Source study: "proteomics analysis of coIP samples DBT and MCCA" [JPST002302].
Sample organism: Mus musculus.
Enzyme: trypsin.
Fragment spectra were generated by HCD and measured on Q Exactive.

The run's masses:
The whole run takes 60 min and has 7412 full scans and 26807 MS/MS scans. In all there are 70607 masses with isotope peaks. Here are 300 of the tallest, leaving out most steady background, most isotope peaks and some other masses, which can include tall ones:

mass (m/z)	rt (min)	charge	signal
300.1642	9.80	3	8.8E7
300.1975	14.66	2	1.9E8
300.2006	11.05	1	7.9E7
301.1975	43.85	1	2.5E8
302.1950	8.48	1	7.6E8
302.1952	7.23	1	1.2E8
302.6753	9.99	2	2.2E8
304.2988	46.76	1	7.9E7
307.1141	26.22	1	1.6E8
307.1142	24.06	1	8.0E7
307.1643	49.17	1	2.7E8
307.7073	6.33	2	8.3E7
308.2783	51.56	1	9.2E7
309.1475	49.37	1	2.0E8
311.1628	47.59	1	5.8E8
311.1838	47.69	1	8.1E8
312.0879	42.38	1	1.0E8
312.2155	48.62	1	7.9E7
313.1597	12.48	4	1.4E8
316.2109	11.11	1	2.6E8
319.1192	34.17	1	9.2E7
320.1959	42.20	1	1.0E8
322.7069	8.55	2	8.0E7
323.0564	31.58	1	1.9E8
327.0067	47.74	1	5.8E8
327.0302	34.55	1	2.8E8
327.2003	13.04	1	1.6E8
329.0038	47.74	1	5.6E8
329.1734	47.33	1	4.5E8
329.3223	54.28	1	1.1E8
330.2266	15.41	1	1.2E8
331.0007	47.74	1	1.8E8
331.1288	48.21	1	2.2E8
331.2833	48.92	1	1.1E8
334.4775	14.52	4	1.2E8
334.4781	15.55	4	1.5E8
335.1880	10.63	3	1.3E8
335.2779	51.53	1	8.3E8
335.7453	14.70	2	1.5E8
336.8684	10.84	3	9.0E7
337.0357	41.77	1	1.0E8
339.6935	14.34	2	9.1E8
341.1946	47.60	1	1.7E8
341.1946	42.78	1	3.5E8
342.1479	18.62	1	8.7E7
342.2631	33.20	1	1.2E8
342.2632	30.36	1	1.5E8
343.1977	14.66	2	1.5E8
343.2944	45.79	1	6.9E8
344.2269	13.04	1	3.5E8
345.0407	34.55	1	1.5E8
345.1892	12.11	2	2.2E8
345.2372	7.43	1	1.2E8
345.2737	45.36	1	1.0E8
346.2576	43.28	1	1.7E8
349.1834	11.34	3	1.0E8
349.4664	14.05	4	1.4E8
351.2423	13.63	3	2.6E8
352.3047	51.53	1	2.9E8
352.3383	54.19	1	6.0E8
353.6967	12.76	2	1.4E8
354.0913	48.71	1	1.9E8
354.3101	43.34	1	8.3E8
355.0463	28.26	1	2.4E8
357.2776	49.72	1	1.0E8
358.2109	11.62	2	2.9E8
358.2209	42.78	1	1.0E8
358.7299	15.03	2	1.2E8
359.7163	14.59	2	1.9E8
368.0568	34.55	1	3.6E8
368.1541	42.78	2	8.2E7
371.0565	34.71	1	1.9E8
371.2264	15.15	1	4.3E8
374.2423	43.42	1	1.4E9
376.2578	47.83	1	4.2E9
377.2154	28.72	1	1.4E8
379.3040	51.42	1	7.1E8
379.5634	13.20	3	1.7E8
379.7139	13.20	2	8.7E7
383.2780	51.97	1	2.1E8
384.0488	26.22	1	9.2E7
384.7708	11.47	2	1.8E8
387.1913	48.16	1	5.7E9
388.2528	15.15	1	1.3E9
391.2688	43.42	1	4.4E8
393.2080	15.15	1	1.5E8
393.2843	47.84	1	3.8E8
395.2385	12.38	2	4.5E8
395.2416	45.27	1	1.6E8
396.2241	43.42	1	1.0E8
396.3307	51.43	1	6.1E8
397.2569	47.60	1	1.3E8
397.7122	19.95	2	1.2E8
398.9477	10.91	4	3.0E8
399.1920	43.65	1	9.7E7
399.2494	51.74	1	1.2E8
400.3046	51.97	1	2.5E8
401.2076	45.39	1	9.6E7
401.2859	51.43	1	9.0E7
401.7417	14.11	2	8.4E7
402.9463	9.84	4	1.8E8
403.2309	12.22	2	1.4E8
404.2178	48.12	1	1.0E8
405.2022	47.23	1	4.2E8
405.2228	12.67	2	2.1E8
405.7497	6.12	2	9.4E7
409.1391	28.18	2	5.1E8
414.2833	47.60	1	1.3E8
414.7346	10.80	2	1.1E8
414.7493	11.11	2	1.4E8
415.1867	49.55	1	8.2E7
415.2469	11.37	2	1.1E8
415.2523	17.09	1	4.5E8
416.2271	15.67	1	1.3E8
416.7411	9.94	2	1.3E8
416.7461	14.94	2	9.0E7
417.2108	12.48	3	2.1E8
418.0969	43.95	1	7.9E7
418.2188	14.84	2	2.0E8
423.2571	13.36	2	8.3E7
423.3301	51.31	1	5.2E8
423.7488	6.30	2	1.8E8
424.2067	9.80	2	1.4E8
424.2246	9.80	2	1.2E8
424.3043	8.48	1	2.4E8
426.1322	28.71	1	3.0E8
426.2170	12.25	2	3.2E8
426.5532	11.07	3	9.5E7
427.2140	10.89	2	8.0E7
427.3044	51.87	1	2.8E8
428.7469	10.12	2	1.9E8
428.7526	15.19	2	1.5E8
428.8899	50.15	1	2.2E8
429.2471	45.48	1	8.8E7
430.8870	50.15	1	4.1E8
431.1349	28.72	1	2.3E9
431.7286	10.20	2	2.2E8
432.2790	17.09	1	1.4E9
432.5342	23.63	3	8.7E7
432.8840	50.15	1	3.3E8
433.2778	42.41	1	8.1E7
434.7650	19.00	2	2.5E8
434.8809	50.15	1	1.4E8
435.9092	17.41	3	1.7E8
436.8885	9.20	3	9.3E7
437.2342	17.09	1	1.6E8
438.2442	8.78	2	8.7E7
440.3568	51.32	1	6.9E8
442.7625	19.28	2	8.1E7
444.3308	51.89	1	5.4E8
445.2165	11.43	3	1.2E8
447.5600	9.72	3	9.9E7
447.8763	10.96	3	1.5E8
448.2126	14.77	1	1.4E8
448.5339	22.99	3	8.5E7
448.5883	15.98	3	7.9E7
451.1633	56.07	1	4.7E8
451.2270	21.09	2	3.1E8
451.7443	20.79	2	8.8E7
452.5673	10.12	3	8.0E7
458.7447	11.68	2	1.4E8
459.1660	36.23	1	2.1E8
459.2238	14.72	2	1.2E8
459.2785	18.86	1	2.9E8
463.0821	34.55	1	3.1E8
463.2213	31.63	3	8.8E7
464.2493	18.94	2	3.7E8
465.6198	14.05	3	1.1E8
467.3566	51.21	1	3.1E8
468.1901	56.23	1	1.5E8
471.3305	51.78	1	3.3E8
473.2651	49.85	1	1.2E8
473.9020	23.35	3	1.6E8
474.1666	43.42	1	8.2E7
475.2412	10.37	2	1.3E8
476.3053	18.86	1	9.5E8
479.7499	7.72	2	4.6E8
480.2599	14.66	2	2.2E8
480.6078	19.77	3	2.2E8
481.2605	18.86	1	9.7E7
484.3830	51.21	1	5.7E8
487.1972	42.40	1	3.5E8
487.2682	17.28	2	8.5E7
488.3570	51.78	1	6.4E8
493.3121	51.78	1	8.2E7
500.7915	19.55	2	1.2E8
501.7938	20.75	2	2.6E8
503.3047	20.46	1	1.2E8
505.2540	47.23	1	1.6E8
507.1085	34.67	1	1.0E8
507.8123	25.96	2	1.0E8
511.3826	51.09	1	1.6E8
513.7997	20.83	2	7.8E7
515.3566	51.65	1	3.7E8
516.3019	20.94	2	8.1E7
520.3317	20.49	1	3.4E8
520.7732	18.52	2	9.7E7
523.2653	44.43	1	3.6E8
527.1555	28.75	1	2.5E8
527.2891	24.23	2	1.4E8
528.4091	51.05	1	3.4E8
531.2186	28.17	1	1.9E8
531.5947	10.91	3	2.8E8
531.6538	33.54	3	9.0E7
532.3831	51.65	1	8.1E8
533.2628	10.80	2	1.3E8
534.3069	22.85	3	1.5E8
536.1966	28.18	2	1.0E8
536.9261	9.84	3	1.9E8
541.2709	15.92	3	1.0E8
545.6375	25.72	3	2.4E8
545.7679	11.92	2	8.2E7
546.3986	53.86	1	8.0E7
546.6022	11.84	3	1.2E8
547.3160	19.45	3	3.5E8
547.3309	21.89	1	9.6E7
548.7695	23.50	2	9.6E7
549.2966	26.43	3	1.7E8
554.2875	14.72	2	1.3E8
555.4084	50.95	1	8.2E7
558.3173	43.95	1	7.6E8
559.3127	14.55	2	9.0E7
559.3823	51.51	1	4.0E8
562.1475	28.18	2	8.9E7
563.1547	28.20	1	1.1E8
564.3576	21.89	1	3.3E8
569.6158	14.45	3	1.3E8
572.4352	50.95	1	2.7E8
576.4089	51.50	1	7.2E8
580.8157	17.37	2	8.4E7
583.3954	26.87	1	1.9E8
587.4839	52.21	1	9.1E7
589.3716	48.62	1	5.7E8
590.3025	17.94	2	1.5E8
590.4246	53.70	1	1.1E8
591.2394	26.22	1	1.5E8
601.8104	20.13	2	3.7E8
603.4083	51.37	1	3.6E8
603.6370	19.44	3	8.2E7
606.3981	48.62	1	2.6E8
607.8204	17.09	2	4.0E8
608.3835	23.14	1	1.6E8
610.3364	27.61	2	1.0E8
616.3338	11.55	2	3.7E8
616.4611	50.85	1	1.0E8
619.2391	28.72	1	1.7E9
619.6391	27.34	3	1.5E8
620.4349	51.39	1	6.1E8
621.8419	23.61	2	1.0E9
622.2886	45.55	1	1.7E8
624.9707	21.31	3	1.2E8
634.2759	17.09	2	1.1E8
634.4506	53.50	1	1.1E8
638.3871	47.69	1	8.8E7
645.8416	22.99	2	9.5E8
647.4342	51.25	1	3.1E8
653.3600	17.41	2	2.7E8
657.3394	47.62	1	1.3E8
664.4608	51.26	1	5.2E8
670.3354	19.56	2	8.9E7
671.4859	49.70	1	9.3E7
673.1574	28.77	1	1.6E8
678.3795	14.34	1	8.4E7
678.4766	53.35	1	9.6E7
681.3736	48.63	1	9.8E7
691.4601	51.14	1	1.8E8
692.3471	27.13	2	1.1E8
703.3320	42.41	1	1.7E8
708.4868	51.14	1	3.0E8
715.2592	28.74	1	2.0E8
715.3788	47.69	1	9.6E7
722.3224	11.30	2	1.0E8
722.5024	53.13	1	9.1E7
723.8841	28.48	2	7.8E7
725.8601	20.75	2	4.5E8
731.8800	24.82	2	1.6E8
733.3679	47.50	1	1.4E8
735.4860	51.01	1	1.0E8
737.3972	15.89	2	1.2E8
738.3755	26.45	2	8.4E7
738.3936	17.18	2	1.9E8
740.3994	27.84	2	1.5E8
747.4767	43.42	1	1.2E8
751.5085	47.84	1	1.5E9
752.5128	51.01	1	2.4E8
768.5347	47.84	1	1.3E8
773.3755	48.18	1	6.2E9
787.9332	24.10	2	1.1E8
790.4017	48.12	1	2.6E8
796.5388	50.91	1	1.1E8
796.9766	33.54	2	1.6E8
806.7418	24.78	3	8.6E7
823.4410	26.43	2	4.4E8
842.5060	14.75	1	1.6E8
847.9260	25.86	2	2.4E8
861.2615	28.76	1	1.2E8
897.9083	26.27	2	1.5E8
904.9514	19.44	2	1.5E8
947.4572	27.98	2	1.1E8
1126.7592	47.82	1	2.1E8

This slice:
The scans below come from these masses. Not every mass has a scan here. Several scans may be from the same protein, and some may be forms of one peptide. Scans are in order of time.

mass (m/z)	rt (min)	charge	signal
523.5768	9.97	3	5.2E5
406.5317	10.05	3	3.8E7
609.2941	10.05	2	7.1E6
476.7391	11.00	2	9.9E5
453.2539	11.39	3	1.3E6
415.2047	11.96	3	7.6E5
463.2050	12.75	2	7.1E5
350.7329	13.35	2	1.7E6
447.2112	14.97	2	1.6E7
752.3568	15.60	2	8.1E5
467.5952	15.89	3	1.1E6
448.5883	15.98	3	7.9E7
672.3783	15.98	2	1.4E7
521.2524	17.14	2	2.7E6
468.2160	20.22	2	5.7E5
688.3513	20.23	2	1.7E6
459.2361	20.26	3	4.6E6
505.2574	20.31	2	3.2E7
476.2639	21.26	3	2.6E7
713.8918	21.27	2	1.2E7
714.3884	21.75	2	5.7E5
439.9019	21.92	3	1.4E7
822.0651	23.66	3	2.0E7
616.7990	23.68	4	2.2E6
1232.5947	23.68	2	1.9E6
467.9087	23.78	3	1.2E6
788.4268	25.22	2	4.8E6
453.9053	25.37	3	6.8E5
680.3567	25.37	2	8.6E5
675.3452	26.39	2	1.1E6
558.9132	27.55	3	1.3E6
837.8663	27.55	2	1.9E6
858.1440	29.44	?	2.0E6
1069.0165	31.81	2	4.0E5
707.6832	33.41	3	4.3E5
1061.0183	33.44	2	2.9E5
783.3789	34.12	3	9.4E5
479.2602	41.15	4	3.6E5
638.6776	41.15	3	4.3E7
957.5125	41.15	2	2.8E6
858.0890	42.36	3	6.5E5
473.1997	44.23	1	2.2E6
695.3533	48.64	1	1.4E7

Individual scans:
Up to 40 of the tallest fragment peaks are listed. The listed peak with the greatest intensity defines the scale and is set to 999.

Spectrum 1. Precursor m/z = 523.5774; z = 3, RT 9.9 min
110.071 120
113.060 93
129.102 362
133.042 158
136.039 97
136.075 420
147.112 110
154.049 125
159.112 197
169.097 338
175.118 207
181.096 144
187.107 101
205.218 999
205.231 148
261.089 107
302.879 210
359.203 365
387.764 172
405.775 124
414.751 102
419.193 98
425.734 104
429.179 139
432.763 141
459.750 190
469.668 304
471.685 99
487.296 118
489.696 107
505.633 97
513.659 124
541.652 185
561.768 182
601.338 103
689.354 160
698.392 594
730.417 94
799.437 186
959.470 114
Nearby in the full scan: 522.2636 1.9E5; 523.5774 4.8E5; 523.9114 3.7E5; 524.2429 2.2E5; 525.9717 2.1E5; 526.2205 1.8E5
Candidates, best first:
  [+26.0157]-SM[+15.9949]SVYC[+57.0215]TPNKPSR [good]
Fragment ions:
133.042,imm. C(cam)
136.075,imm. Y
175.118,y1
261.089,b2
359.203,y3
429.179,b4-H2O
487.296,y4
561.768,y9++
601.338,y5
698.392,y6
799.437,y7
959.470,y8

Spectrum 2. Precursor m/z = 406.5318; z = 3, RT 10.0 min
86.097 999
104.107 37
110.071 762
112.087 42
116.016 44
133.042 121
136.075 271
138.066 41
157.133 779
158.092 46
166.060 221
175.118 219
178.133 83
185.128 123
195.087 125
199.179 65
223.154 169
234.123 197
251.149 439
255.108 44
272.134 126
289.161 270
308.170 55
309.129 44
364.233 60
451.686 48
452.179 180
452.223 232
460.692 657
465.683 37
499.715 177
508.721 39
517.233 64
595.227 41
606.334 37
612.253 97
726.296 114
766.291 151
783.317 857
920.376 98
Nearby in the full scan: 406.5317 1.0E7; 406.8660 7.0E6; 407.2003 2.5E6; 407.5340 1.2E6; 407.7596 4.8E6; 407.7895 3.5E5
Candidates, best first:
  ALLHGNC[+57.0215]YNR [firm]
Fragment ions:
86.097,imm. L/I
110.071,imm. H
112.087,imm. R-NH3
133.042,imm. C(cam)
136.075,imm. Y
157.133,a2
158.092,y1-NH3
175.118,y1
185.128,b2
195.087,int HG
223.154,int LH-CO
251.149,int LH
272.134,y2-NH3
289.161,y2
308.170,int LHG
309.129,int HGN
364.233,int LLH
452.179,y7-NH3++
452.223,y3
460.692,y7++
508.721,y8-NH3++
517.233,y8++
595.227,y4-NH3
606.334,b6
612.253,y4
726.296,y5
766.291,y6-NH3
783.317,y6
920.376,y7

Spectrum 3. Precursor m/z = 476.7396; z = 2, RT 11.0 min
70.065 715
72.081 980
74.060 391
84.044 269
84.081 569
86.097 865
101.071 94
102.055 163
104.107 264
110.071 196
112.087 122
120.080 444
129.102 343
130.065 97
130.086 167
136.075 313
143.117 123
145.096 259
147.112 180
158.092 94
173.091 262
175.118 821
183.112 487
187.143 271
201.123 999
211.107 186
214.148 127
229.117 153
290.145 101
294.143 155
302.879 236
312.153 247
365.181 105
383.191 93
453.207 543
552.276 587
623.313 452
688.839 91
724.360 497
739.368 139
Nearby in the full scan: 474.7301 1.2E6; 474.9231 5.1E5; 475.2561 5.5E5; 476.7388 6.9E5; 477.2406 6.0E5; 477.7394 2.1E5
Candidates, best first:
  EVTAVYDR [firm]
Fragment ions:
72.081,imm. V
74.060,imm. T
84.044,imm. E-H2O
102.055,a1
112.087,imm. R-NH3
136.075,imm. Y
145.096,int TA-CO
158.092,y1-NH3
173.091,int TA
175.118,y1
201.123,a2
211.107,b2-H2O
229.117,b2
290.145,y2
312.153,b3-H2O
383.191,b4-H2O
453.207,y3
552.276,y4
623.313,y5
724.360,y6

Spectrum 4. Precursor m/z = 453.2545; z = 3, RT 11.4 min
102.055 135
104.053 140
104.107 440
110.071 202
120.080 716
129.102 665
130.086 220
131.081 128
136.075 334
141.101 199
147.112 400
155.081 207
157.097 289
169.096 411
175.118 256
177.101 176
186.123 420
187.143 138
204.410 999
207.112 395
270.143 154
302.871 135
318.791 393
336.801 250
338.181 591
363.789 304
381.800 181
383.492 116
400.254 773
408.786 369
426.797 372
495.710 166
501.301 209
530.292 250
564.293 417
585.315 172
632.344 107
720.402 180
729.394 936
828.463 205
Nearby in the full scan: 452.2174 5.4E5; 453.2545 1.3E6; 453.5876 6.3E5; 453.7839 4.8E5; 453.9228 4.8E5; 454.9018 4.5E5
Candidates, best first:
  VGSTK[+57.0215]VPMTPGVK [fair]
Fragment ions:
104.053,imm. M
129.102,a2
130.086,y1-NH3
147.112,y1
157.097,b2
400.254,y4
501.301,y5
530.292,b5
632.344,y6
729.394,y7
828.463,y8

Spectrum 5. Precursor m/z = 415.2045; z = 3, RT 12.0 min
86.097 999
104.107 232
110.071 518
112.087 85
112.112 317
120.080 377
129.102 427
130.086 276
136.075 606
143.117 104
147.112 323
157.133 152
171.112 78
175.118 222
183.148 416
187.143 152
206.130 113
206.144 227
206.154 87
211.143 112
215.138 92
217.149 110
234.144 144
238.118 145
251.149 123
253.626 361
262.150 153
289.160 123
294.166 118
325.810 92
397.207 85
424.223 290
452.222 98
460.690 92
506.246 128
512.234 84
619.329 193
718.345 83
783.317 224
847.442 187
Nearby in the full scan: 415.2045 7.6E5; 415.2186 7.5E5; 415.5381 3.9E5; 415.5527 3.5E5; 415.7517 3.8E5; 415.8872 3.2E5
Compared with scan 2, this peptide measures about 26.02 Da heavier. The peaks in common include that scan's y1, y2, y3, y6 and y7++. Shifted by that mass: that scan's b2 to 211.143.
Candidates, best first:
  [+26.0157]-ALLHGNC[+57.0215]YNR [fair]
Fragment ions:
86.097,imm. L/I
110.071,imm. H
112.087,imm. R-NH3
136.075,imm. Y
175.118,y1
183.148,a2
211.143,b2
289.160,y2
452.222,y3
460.690,y7++
783.317,y6

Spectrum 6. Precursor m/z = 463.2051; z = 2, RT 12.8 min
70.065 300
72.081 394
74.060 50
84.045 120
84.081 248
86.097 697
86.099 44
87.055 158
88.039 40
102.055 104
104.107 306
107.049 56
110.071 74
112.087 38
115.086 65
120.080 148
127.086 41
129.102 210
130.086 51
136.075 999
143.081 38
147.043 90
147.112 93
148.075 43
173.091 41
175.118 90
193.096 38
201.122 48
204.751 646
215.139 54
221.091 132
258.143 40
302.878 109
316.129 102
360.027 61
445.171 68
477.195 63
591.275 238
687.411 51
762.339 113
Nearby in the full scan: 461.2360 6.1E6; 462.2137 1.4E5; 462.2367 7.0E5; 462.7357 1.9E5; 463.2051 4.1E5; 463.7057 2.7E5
Candidates, best first:
  YGNPW[+31.9898]EK [fair]
Fragment ions:
70.065,imm. P
84.045,imm. E-H2O
84.081,imm. K-NH3
87.055,imm. N
102.055,imm. E
129.102,y1-H2O
130.086,y1-NH3
136.075,imm. Y
147.112,y1
193.096,a2
221.091,b2
258.143,y2-H2O
445.171,int PW[+31.9898]E
477.195,y3-NH3
591.275,y4
762.339,y6

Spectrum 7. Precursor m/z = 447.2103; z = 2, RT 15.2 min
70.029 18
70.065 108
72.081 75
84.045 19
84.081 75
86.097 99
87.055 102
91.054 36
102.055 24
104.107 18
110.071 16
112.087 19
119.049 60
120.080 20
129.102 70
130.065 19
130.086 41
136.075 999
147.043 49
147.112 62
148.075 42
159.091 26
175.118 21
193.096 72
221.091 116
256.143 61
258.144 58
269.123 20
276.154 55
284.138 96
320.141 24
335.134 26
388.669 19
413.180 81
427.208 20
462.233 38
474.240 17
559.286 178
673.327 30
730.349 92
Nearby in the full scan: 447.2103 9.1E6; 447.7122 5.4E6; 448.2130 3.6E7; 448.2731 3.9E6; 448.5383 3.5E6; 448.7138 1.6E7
Candidates, best first:
  YGNPWEK [firm]
Fragment ions:
70.065,imm. P
84.045,imm. E-H2O
84.081,imm. K-NH3
87.055,imm. N
102.055,imm. E
129.102,y1-H2O
130.086,y1-NH3
136.075,imm. Y
147.112,y1
159.091,imm. W
193.096,a2
221.091,b2
256.143,int PW-CO
258.144,y2-H2O
269.123,int GNP
276.154,y2
284.138,int PW
335.134,b3
413.180,int PWE
462.233,y3
559.286,y4
673.327,y5
730.349,y6

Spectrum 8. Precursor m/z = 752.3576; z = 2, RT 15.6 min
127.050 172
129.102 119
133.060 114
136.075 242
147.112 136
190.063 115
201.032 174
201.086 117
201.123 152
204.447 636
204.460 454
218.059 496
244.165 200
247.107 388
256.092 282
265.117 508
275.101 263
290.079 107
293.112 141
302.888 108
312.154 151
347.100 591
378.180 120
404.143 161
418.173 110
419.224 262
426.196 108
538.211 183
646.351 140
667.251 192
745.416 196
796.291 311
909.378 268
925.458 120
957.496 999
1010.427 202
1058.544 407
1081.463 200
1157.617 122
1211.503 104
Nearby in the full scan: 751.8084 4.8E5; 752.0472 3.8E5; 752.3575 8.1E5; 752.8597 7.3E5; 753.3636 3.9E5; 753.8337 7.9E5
Candidates, best first:
  GC[+57.0215]EVTPDVNISGQK [firm]
Fragment ions:
129.102,y1-H2O
147.112,y1
190.063,a2
218.059,b2
312.154,int PDV
347.100,b3
419.224,y4
426.196,int PDVN
646.351,y6
745.416,y7
957.496,y9
1058.544,y10
1157.617,y11
Probably mixed in: EYEATLEEC[+57.0215]C[+57.0215]AK, 2+, precursor 751.81. Ions: b2 293.112, y3 378.180, y4 538.211, y5 667.251, y6 796.291, y7 909.378, y8 1010.427, y9 1081.463

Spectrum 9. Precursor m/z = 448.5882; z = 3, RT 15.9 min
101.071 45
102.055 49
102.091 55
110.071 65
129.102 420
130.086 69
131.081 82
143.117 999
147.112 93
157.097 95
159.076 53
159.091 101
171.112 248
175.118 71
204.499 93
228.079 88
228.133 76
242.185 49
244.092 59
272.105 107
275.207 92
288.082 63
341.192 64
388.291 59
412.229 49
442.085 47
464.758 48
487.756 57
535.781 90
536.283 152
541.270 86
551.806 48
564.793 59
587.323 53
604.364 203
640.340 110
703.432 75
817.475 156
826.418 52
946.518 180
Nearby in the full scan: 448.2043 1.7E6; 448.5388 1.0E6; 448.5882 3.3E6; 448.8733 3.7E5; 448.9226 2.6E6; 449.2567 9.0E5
Candidates, best first:
  GLAGVENVSELKK [firm]
Fragment ions:
102.055,imm. E
129.102,y1-H2O
130.086,y1-NH3
143.117,a2
147.112,y1
157.097,int GV
171.112,b2
228.133,int AGV
242.185,int LK
244.092,int EN
275.207,y2
388.291,y3
464.758,y8-H2O++
551.806,y10++
587.323,y11++
604.364,y5
703.432,y6
817.475,y7
946.518,y8

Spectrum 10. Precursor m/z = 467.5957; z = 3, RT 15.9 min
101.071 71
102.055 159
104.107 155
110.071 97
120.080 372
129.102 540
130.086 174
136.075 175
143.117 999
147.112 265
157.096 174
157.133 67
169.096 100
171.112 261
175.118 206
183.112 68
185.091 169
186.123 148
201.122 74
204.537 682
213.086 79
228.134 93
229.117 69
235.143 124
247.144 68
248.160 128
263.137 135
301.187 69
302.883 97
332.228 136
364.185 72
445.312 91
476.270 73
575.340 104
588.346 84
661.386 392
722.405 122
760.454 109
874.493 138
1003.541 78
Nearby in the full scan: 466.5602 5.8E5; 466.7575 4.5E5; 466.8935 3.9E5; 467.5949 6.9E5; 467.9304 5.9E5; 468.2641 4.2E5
Relative to scan 9, this peptide measures about 57.02 Da heavier. Recurring here: scan 9's b2 and y1. Shifted by that mass: that scan's y2 to 332.228, y3 to 445.312, y5 to 661.386, y6 to 760.454, y7 to 874.493.
Candidates, best first:
  GLAGVENVSELK[+57.0215]K [good]
Fragment ions:
102.055,imm. E
129.102,y1-H2O
130.086,y1-NH3
143.117,a2
147.112,y1
171.112,b2
228.134,int AGV
332.228,y2
445.312,y3
661.386,y5
760.454,y6
874.493,y7
1003.541,y8

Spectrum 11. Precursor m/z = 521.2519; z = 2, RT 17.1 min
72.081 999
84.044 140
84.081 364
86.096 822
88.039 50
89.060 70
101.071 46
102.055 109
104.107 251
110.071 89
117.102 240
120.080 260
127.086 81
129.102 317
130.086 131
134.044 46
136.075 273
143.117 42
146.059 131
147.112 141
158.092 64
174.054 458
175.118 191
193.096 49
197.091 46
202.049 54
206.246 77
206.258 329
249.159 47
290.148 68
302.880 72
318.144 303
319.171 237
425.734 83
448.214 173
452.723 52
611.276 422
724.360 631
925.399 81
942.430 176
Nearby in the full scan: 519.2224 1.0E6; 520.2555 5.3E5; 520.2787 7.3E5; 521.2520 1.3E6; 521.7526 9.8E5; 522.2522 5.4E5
Candidates, best first:
  VW[+31.9898]LYEGSR [good]
Fragment ions:
72.081,imm. V
84.044,imm. E-H2O
86.096,imm. L/I
102.055,imm. E
136.075,imm. Y
158.092,y1-NH3
175.118,y1
290.148,a2
318.144,b2
319.171,y3
448.214,y4
611.276,y5
724.360,y6
925.399,y7-NH3
942.430,y7

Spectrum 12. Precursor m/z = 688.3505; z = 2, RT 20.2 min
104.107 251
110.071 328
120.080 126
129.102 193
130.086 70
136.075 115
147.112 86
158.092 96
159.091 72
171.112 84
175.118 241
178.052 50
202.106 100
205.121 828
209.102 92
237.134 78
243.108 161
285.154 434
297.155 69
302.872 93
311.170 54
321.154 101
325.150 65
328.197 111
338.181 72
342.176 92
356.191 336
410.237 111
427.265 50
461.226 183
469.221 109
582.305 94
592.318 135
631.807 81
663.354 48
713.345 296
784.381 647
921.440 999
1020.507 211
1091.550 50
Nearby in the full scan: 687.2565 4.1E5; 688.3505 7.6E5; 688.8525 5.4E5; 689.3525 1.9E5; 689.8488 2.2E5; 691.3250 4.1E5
Candidates, best first:
  LGNAVHAMIMYR [firm]
Fragment ions:
110.071,imm. H
136.075,imm. Y
158.092,y1-NH3
171.112,b2
175.118,y1
209.102,int HA
237.134,int VH
243.108,int GNA
285.154,b3
321.154,y2-NH3
328.197,a4
338.181,y2
342.176,int GNAV
356.191,b4
461.226,y7++
469.221,y3
582.305,y4
592.318,b6
631.807,y11++
663.354,b7
713.345,y5
784.381,y6
921.440,y7
1020.507,y8
1091.550,y9

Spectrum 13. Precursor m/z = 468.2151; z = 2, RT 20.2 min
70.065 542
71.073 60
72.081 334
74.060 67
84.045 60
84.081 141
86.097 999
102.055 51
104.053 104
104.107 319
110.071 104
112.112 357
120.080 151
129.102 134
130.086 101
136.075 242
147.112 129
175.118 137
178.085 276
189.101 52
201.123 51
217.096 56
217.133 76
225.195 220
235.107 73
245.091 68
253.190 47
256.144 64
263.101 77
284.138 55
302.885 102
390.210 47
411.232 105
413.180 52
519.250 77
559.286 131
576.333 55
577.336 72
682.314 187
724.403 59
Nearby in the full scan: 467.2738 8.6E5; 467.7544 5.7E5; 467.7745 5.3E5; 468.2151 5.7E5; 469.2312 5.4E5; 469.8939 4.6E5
Candidates, best first:
  [+42.0106]-YGNPWEK [tentative]
Fragment ions:
70.065,imm. P
84.045,imm. E-H2O
84.081,imm. K-NH3
102.055,imm. E
129.102,y1-H2O
130.086,y1-NH3
136.075,imm. Y
147.112,y1
178.085,a1
235.107,a2
245.091,b2-H2O
263.101,b2
413.180,int PWE
559.286,y4

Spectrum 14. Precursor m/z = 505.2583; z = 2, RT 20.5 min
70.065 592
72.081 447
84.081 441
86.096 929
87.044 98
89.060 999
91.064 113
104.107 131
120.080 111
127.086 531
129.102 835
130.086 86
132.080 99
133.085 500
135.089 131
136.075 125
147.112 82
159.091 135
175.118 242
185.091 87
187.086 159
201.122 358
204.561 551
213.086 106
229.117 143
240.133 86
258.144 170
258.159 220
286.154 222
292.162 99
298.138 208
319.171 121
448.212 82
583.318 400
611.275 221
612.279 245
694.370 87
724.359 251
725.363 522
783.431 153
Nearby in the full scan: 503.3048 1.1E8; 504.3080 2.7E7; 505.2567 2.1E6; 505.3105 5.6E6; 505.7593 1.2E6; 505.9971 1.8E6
Relative to scan 11, the neutral mass is about 31.99 Da lighter. Recurring here: scan 11's y1, y3, y4, y5 and y6. Moved by the same mass: that scan's b2 to 286.154.
Candidates, best first:
  VWLYEGSR [firm]
Fragment ions:
72.081,imm. V
86.096,imm. L/I
136.075,imm. Y
159.091,imm. W
175.118,y1
258.159,a2
286.154,b2
319.171,y3
448.212,y4
611.275,y5
724.359,y6

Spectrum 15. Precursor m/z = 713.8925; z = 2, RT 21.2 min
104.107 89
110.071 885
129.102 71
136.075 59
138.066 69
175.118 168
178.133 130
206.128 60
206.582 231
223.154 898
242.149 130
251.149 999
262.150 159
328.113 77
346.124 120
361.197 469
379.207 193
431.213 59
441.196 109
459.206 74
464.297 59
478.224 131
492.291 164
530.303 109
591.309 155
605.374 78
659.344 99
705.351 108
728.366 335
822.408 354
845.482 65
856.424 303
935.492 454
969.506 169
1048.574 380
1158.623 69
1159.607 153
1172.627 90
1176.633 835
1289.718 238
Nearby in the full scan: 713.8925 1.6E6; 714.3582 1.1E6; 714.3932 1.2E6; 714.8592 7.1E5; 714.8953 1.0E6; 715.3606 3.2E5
Candidates, best first:
  HLQIIYEINQR [firm]
Fragment ions:
110.071,imm. H
136.075,imm. Y
175.118,y1
223.154,a2
242.149,int LQ
251.149,b2
361.197,b3-H2O
379.207,b3
464.297,a4
492.291,b4
530.303,y4
605.374,b5
659.344,y5
822.408,y6
935.492,y7
1048.574,y8
1158.623,y9-H2O
1159.607,y9-NH3
1176.633,y9
1289.718,y10

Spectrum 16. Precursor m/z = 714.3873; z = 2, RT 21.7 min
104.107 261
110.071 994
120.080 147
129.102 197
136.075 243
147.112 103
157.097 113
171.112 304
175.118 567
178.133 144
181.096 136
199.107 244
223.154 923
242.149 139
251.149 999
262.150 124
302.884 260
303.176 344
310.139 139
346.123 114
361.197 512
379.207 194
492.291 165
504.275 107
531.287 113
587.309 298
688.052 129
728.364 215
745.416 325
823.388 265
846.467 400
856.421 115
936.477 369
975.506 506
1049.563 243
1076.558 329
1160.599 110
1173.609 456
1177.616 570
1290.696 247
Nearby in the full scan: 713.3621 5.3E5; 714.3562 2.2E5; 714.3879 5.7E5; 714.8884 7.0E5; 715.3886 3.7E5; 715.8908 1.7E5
Relative to scan 15, the neutral mass is about 0.99 Da heavier. The peaks in common include that scan's b2, b3, b4 and y1. Moved by the same mass: scan 15's y4 to 531.287, y6 to 823.388, y7 to 936.477, y8 to 1049.563, y9 to 1177.616.
Candidates, best first:
  HLQIIYEIN[+0.9840]QR [tentative]
  HLQIIYEINQ[+0.9840]R [tentative]
Fragment ions (best match):
110.071,imm. H
136.075,imm. Y
175.118,y1
223.154,a2
242.149,int LQ
251.149,b2
303.176,y2
361.197,b3-H2O
379.207,b3
492.291,b4
531.287,y4
823.388,y6
936.477,y7
1049.563,y8
1160.599,y9-NH3
1177.616,y9
1290.696,y10

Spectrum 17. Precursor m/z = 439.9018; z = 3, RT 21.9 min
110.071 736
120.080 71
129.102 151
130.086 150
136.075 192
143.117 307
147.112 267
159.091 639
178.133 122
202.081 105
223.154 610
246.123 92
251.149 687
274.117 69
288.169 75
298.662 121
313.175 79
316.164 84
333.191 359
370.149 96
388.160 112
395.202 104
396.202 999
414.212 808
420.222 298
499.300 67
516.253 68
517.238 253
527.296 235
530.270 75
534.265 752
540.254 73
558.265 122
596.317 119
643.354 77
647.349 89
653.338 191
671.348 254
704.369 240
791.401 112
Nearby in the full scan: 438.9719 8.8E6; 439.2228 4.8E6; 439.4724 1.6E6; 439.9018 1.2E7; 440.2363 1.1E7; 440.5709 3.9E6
Candidates, best first:
  HIYLSGINSWK [firm]
Fragment ions:
110.071,imm. H
129.102,y1-H2O
130.086,y1-NH3
136.075,imm. Y
147.112,y1
159.091,imm. W
202.081,int NS
223.154,a2
246.123,int SW-CO
251.149,b2
274.117,int SW
298.662,b5-H2O++
316.164,y2-NH3
333.191,y2
370.149,int NSW-H2O
388.160,int NSW
396.202,y7++
414.212,b3
420.222,y3
499.300,a4
516.253,y4-H2O
517.238,y4-NH3
527.296,b4
534.265,y4
596.317,b5-H2O
643.354,a6
647.349,y5
653.338,b6-H2O
671.348,b6
704.369,y6
791.401,y7

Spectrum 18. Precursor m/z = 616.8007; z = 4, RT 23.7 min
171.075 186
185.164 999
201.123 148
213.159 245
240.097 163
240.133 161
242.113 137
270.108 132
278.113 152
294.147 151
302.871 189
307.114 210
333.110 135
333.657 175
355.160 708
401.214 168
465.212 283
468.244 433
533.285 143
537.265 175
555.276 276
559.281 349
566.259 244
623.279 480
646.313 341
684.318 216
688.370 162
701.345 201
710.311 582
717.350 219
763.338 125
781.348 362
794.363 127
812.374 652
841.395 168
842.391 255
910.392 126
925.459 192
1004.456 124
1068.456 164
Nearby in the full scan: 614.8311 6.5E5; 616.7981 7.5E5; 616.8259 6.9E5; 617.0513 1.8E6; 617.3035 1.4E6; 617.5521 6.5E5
Candidates, best first:
  VIPAADLSEQISTAGTEASGTGNM[+15.9949]K [good]
Fragment ions:
185.164,a2
213.159,b2
240.133,int PAA
294.147,y2
355.160,int PAAD
401.214,y4-CH4SO
465.212,y4
468.244,int PAADL
555.276,int PAADLS
559.281,y6-CH4SO
566.259,y5
623.279,y6
646.313,y7-CH4SO
710.311,y7
717.350,y8-CH4SO
763.338,y8-H2O
781.348,y8
910.392,y9
1004.456,y11-CH4SO
1068.456,y11

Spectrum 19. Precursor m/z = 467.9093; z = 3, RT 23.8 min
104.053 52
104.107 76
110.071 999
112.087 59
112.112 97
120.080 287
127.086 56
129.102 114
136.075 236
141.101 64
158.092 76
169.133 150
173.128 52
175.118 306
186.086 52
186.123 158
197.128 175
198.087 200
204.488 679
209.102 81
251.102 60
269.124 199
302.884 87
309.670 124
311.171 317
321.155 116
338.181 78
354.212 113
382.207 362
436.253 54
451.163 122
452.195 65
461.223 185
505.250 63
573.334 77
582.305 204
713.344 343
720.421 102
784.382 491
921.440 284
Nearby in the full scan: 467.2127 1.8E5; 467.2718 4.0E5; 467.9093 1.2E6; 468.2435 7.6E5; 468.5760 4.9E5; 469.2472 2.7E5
Compared with scan 12, this peptide measures about 26.02 Da heavier. The peaks in common include that scan's y1, y2, y4, y5, y6, y7 and y7++. Moved by the same mass: that scan's b2 to 197.128, b3 to 311.171, b4 to 382.207.
Candidates, best first:
  [+26.0157]-LGNAVHAMIMYR [good]
Fragment ions:
104.053,imm. M
110.071,imm. H
112.087,imm. R-NH3
112.112,a1
136.075,imm. Y
158.092,y1-NH3
169.133,a2
175.118,y1
186.086,int NA
197.128,b2
209.102,int HA
309.670,b6++
311.171,b3
321.155,y2-NH3
338.181,y2
354.212,a4
382.207,b4
452.195,y3-NH3
461.223,y7++
582.305,y4
713.344,y5
784.382,y6
921.440,y7

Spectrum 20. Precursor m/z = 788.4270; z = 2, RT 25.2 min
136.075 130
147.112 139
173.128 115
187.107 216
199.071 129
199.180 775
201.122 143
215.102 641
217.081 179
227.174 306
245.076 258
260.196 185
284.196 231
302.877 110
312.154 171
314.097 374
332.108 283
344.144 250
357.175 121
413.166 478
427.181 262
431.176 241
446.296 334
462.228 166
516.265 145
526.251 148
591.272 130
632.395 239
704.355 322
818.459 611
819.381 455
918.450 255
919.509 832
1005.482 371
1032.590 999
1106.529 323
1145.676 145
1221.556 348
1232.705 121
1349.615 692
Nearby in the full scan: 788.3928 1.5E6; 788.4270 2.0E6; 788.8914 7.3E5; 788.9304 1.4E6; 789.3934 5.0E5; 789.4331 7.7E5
Candidates, best first:
  VDQ[+0.9840]SILTGESVSVIK [firm]
Fragment ions:
147.112,y1
173.128,int SI-CO
187.107,a2
199.071,int Q[+0.9840]S-H2O
199.180,int IL-CO
201.122,int SI
215.102,b2
217.081,int Q[+0.9840]S
227.174,int IL
245.076,int DQ[+0.9840]
260.196,y2
314.097,int DQ[+0.9840]S-H2O
332.108,int DQ[+0.9840]S
344.144,b3
413.166,b4-H2O
431.176,b4
446.296,y4
526.251,b5-H2O
632.395,y6
818.459,y8
919.509,y9
1032.590,y10
1145.676,y11
1232.705,y12

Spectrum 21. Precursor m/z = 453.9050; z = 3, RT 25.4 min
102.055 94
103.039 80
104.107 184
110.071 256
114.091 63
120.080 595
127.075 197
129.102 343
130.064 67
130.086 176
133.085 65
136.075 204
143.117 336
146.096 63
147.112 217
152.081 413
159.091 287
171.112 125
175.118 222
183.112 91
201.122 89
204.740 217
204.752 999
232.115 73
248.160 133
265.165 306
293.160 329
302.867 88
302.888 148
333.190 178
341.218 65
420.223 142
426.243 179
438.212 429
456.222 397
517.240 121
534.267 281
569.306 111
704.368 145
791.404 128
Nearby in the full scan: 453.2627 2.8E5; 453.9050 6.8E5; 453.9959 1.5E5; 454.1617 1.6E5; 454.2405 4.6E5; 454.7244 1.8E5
Against scan 17, the neutral mass is about 42.01 Da heavier. Recurring here: that scan's y1, y2, y3, y4, y6 and y7. Moved by the same mass: that scan's b2 to 293.160, b3 to 456.222, b4 to 569.306.
Candidates, best first:
  [+42.0106]-HIYLSGINSWK [good]
Fragment ions:
110.071,imm. H
129.102,y1-H2O
130.086,y1-NH3
136.075,imm. Y
143.117,int GI-CO
147.112,y1
152.081,a1
159.091,imm. W
171.112,int GI
183.112,int LS-H2O
201.122,int LS
265.165,a2
293.160,b2
333.190,y2
420.223,y3
438.212,b3-H2O
456.222,b3
517.240,y4-NH3
534.267,y4
569.306,b4
704.368,y6
791.404,y7

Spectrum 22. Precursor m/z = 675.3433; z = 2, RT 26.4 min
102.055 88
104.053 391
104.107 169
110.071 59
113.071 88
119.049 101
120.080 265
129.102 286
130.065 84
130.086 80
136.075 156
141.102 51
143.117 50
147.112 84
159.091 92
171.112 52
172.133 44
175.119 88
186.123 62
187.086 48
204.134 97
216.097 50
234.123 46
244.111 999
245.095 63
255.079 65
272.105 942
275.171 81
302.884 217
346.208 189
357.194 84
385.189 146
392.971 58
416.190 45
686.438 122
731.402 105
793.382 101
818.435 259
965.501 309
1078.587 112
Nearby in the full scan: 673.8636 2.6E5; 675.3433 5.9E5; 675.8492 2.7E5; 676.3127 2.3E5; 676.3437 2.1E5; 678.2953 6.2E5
Candidates, best first:
  [+26.0157]-NMLFSGTNIAAGK [fair]
Fragment ions:
104.053,imm. M
113.071,a1
120.080,imm. F
129.102,y1-H2O
130.086,y1-NH3
147.112,y1
186.123,y2-H2O
204.134,y2
216.097,int TN
244.111,a2
255.079,b2-NH3
272.105,b2
275.171,y3
346.208,y4
357.194,a3
385.189,b3
731.402,y8
818.435,y9
965.501,y10
1078.587,y11

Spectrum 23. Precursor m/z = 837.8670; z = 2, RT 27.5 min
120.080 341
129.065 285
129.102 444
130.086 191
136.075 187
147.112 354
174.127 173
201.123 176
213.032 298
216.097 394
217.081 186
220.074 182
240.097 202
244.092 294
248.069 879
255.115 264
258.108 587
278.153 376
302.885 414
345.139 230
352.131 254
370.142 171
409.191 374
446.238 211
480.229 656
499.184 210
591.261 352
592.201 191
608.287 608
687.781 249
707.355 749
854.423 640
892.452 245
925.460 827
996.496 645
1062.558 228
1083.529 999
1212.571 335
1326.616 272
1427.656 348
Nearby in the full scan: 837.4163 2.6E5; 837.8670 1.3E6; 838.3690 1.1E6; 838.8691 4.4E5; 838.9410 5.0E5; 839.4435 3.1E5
Candidates, best first:
  SC[+57.0215]TNESAAFVQAMMK [firm]
Fragment ions:
120.080,imm. F
129.102,y1-H2O
130.086,y1-NH3
147.112,y1
216.097,int TN
217.081,int ES
220.074,a2
244.092,int NE
248.069,b2
278.153,y2
345.139,int TNE
409.191,y3
446.238,int AFVQ
480.229,y4
591.261,y5-NH3
592.201,b5
608.287,y5
707.355,y6
854.423,y7
925.460,y8
996.496,y9
1083.529,y10
1212.571,y11
1326.616,y12
1427.656,y13

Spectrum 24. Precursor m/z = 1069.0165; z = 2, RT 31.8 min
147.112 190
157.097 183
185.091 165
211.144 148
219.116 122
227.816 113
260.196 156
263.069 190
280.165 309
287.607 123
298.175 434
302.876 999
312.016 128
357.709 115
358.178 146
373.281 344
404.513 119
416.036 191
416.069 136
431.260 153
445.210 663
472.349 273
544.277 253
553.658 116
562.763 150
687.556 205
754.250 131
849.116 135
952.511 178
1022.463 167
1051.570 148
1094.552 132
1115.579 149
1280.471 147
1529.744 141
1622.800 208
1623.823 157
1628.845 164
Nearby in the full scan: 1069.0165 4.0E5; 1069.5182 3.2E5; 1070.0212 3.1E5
Candidates, best first:
  SPLM[+15.9949]VNSNYYAM[+15.9949]DFVLIK [firm]
Fragment ions:
147.112,y1
157.097,a2
185.091,b2
211.144,int PL
260.196,y2
263.069,int M[+15.9949]D
280.165,b3-H2O
298.175,b3
358.178,int PLM[+15.9949]
373.281,y3
445.210,b4
472.349,y4
544.277,b5
952.511,y8
1022.463,b9
1115.579,y9

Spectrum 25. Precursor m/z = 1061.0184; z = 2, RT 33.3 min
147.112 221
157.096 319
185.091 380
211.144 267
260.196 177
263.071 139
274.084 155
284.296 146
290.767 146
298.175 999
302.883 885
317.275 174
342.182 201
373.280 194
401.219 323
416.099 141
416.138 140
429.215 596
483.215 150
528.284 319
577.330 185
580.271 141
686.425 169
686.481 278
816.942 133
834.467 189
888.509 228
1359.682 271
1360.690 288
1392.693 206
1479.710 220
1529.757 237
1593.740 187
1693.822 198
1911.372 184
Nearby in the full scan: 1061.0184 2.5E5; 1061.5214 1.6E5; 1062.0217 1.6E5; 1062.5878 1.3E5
Relative to scan 24, this peptide measures about 16.00 Da lighter. Shared peaks include that scan's b2, b3, y1, y2 and y3. Moved by the same mass: scan 24's b4 to 429.215, b5 to 528.284.
Candidates, best first:
  SPLMVNSNYYAM[+15.9949]DFVLIK [firm]
Fragment ions:
147.112,y1
157.096,a2
185.091,b2
211.144,int PL
260.196,y2
298.175,b3
342.182,int PLM
373.280,y3
401.219,a4
429.215,b4
528.284,b5
888.509,y8-CH4SO
1392.693,y11
1479.710,y12
1529.757,y13-CH4SO
1593.740,y13

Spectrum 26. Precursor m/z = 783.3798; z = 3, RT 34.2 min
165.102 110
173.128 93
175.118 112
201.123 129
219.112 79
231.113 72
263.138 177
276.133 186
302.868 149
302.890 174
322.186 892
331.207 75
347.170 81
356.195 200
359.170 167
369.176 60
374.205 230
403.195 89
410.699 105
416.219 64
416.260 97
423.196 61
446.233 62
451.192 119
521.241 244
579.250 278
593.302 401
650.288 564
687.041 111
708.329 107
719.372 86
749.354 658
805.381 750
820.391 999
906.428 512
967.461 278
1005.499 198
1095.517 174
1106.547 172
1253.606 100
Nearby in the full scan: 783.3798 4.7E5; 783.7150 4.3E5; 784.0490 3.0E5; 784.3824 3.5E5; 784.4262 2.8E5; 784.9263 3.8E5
Candidates, best first:
  [+42.0106]-AEAHQAVAFQFTVTPDGVDFR [firm]
Fragment ions:
173.128,int TV-CO
175.118,y1
201.123,int TV
219.112,y3++
276.133,int FQ
322.186,y2
347.170,int AFQ
369.176,int PDGV
403.195,y7++
410.699,b8++
423.196,a4
451.192,b4
579.250,b5
593.302,y5
650.288,b6
708.329,y6
749.354,b7
805.381,y7
820.391,b8
906.428,y8
967.461,b9
1005.499,y9
1095.517,b10
1106.547,y10
1253.606,y11

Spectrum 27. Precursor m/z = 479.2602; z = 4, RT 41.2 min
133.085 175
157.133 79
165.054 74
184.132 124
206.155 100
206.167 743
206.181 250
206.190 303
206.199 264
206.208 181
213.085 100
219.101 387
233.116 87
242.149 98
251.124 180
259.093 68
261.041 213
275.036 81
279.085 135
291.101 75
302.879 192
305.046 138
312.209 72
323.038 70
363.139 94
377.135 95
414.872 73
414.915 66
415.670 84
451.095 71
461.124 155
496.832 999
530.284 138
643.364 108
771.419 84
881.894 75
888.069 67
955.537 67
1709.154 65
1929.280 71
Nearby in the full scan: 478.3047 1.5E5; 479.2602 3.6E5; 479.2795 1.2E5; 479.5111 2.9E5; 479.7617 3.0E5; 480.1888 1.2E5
Candidates, best first:
  TSPDAFVQIALQLAHFR [good]
Fragment ions:
530.284,y4
643.364,y5
771.419,y6
955.537,y8

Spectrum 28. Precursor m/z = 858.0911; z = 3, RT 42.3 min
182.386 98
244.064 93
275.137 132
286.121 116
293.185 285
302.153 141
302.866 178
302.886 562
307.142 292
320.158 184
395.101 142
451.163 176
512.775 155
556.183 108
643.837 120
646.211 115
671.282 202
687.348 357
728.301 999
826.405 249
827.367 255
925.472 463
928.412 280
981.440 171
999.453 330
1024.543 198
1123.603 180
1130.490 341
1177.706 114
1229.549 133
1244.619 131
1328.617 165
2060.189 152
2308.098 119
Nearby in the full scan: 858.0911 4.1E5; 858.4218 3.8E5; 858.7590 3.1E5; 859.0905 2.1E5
Candidates, best first:
  GVYPGSPTSWLVVVMATVGSNYC[+57.0215]K [good]
Fragment ions:
302.153,b3-H2O
307.142,y2
320.158,b3
671.282,y5
728.301,y6
827.367,y7
928.412,y8
981.440,y9-H2O
999.453,y9
1130.490,y10
1229.549,y11
1244.619,b12
1328.617,y12

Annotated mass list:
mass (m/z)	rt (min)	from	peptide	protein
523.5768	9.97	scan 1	[+26.0157]-SM[+15.9949]SVYC[+57.0215]TPNKPSR	Atp2a2
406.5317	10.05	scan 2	ALLHGNC[+57.0215]YNR	Cpt1b
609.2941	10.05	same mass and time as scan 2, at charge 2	ALLHGNC[+57.0215]YNR	Cpt1b
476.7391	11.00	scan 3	EVTAVYDR	Prpf39
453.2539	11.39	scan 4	VGSTK[+57.0215]VPMTPGVK (uncertain)	Atp2a2, if the peptide is right
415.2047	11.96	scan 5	[+26.0157]-ALLHGNC[+57.0215]YNR (uncertain)	Cpt1b, if the peptide is right
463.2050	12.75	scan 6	YGNPW[+31.9898]EK (uncertain)	Pygm (or a close relative), if the peptide is right
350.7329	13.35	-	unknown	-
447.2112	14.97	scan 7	YGNPWEK	Pygm (or a close relative)
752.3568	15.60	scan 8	GC[+57.0215]EVTPDVNISGQK	Fermt2
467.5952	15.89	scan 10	GLAGVENVSELK[+57.0215]K	Pygm
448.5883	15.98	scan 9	GLAGVENVSELKK	Pygm
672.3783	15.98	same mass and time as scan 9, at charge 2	GLAGVENVSELKK	Pygm
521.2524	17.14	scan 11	VW[+31.9898]LYEGSR	Cpt1b
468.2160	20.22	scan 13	[+42.0106]-YGNPWEK (only a guess)	Pygm (or a close relative), if the peptide is right
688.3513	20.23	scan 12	LGNAVHAMIMYR	Cpt1b
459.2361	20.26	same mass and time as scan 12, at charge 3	LGNAVHAMIMYR	Cpt1b
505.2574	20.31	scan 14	VWLYEGSR	Cpt1b
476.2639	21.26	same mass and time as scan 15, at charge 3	HLQIIYEINQR	Pygm
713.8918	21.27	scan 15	HLQIIYEINQR	Pygm
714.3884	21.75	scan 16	HLQIIYEIN[+0.9840]QR (site uncertain)	Pygm
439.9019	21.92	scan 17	HIYLSGINSWK	Cpt1b
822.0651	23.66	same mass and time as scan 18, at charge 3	VIPAADLSEQISTAGTEASGTGNM[+15.9949]K	Pygm
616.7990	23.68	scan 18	VIPAADLSEQISTAGTEASGTGNM[+15.9949]K	Pygm
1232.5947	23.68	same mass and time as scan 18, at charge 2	VIPAADLSEQISTAGTEASGTGNM[+15.9949]K	Pygm
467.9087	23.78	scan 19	[+26.0157]-LGNAVHAMIMYR	Cpt1b
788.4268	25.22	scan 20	VDQ[+0.9840]SILTGESVSVIK	Atp2a2 (or a close relative)
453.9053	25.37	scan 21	[+42.0106]-HIYLSGINSWK	Cpt1b
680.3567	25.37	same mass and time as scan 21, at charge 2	[+42.0106]-HIYLSGINSWK	Cpt1b
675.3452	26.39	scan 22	[+26.0157]-NMLFSGTNIAAGK (uncertain)	Atp2a2 (or a close relative), if the peptide is right
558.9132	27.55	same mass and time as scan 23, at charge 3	SC[+57.0215]TNESAAFVQAMMK	Cpt1b
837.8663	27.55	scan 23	SC[+57.0215]TNESAAFVQAMMK	Cpt1b
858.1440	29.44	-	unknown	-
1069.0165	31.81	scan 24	SPLM[+15.9949]VNSNYYAM[+15.9949]DFVLIK	Cpt1b
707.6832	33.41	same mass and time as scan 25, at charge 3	SPLMVNSNYYAM[+15.9949]DFVLIK	Cpt1b
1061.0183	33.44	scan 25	SPLMVNSNYYAM[+15.9949]DFVLIK	Cpt1b
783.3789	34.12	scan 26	[+42.0106]-AEAHQAVAFQFTVTPDGVDFR	Cpt1b
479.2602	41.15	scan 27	TSPDAFVQIALQLAHFR	Cpt1b
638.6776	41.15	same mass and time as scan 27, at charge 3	TSPDAFVQIALQLAHFR	Cpt1b
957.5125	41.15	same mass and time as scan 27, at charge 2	TSPDAFVQIALQLAHFR	Cpt1b
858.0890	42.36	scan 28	GVYPGSPTSWLVVVMATVGSNYC[+57.0215]K	Cpt1b
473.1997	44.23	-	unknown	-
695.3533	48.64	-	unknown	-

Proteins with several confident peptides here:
- Scans 1 and 20: 2 peptides of Sarcoplasmic/endoplasmic reticulum calcium ATPase 2 (Atp2a2, O55143). These scans cover residues 175-189 and 493-505 of its 1044 residues. 1 of the peptides could also come from a close relative. Scans 4 and 22 may belong here too.
- Scans 2, 11, 12, 14, 17, 19, 21, 23, 24, 25, 26, 27 and 28: 9 peptides of Carnitine O-palmitoyltransferase 1, muscle isoform (Cpt1b, Q924X2). These scans cover residues 2-22, 30-40, 53-76, 248-265, 274-285, 346-353, 442-451, 564-580 and 607-621 of its 772 residues. Scan 5 may belong here too.
- Scans 7, 9, 10, 15, 16 and 18: 4 peptides of Glycogen phosphorylase, muscle form (Pygm, Q9WUB3). These scans cover residues 18-30, 186-192, 400-410 and 657-681 of its 842 residues. 1 of the peptides could also come from a close relative. Scans 6 and 13 may belong here too.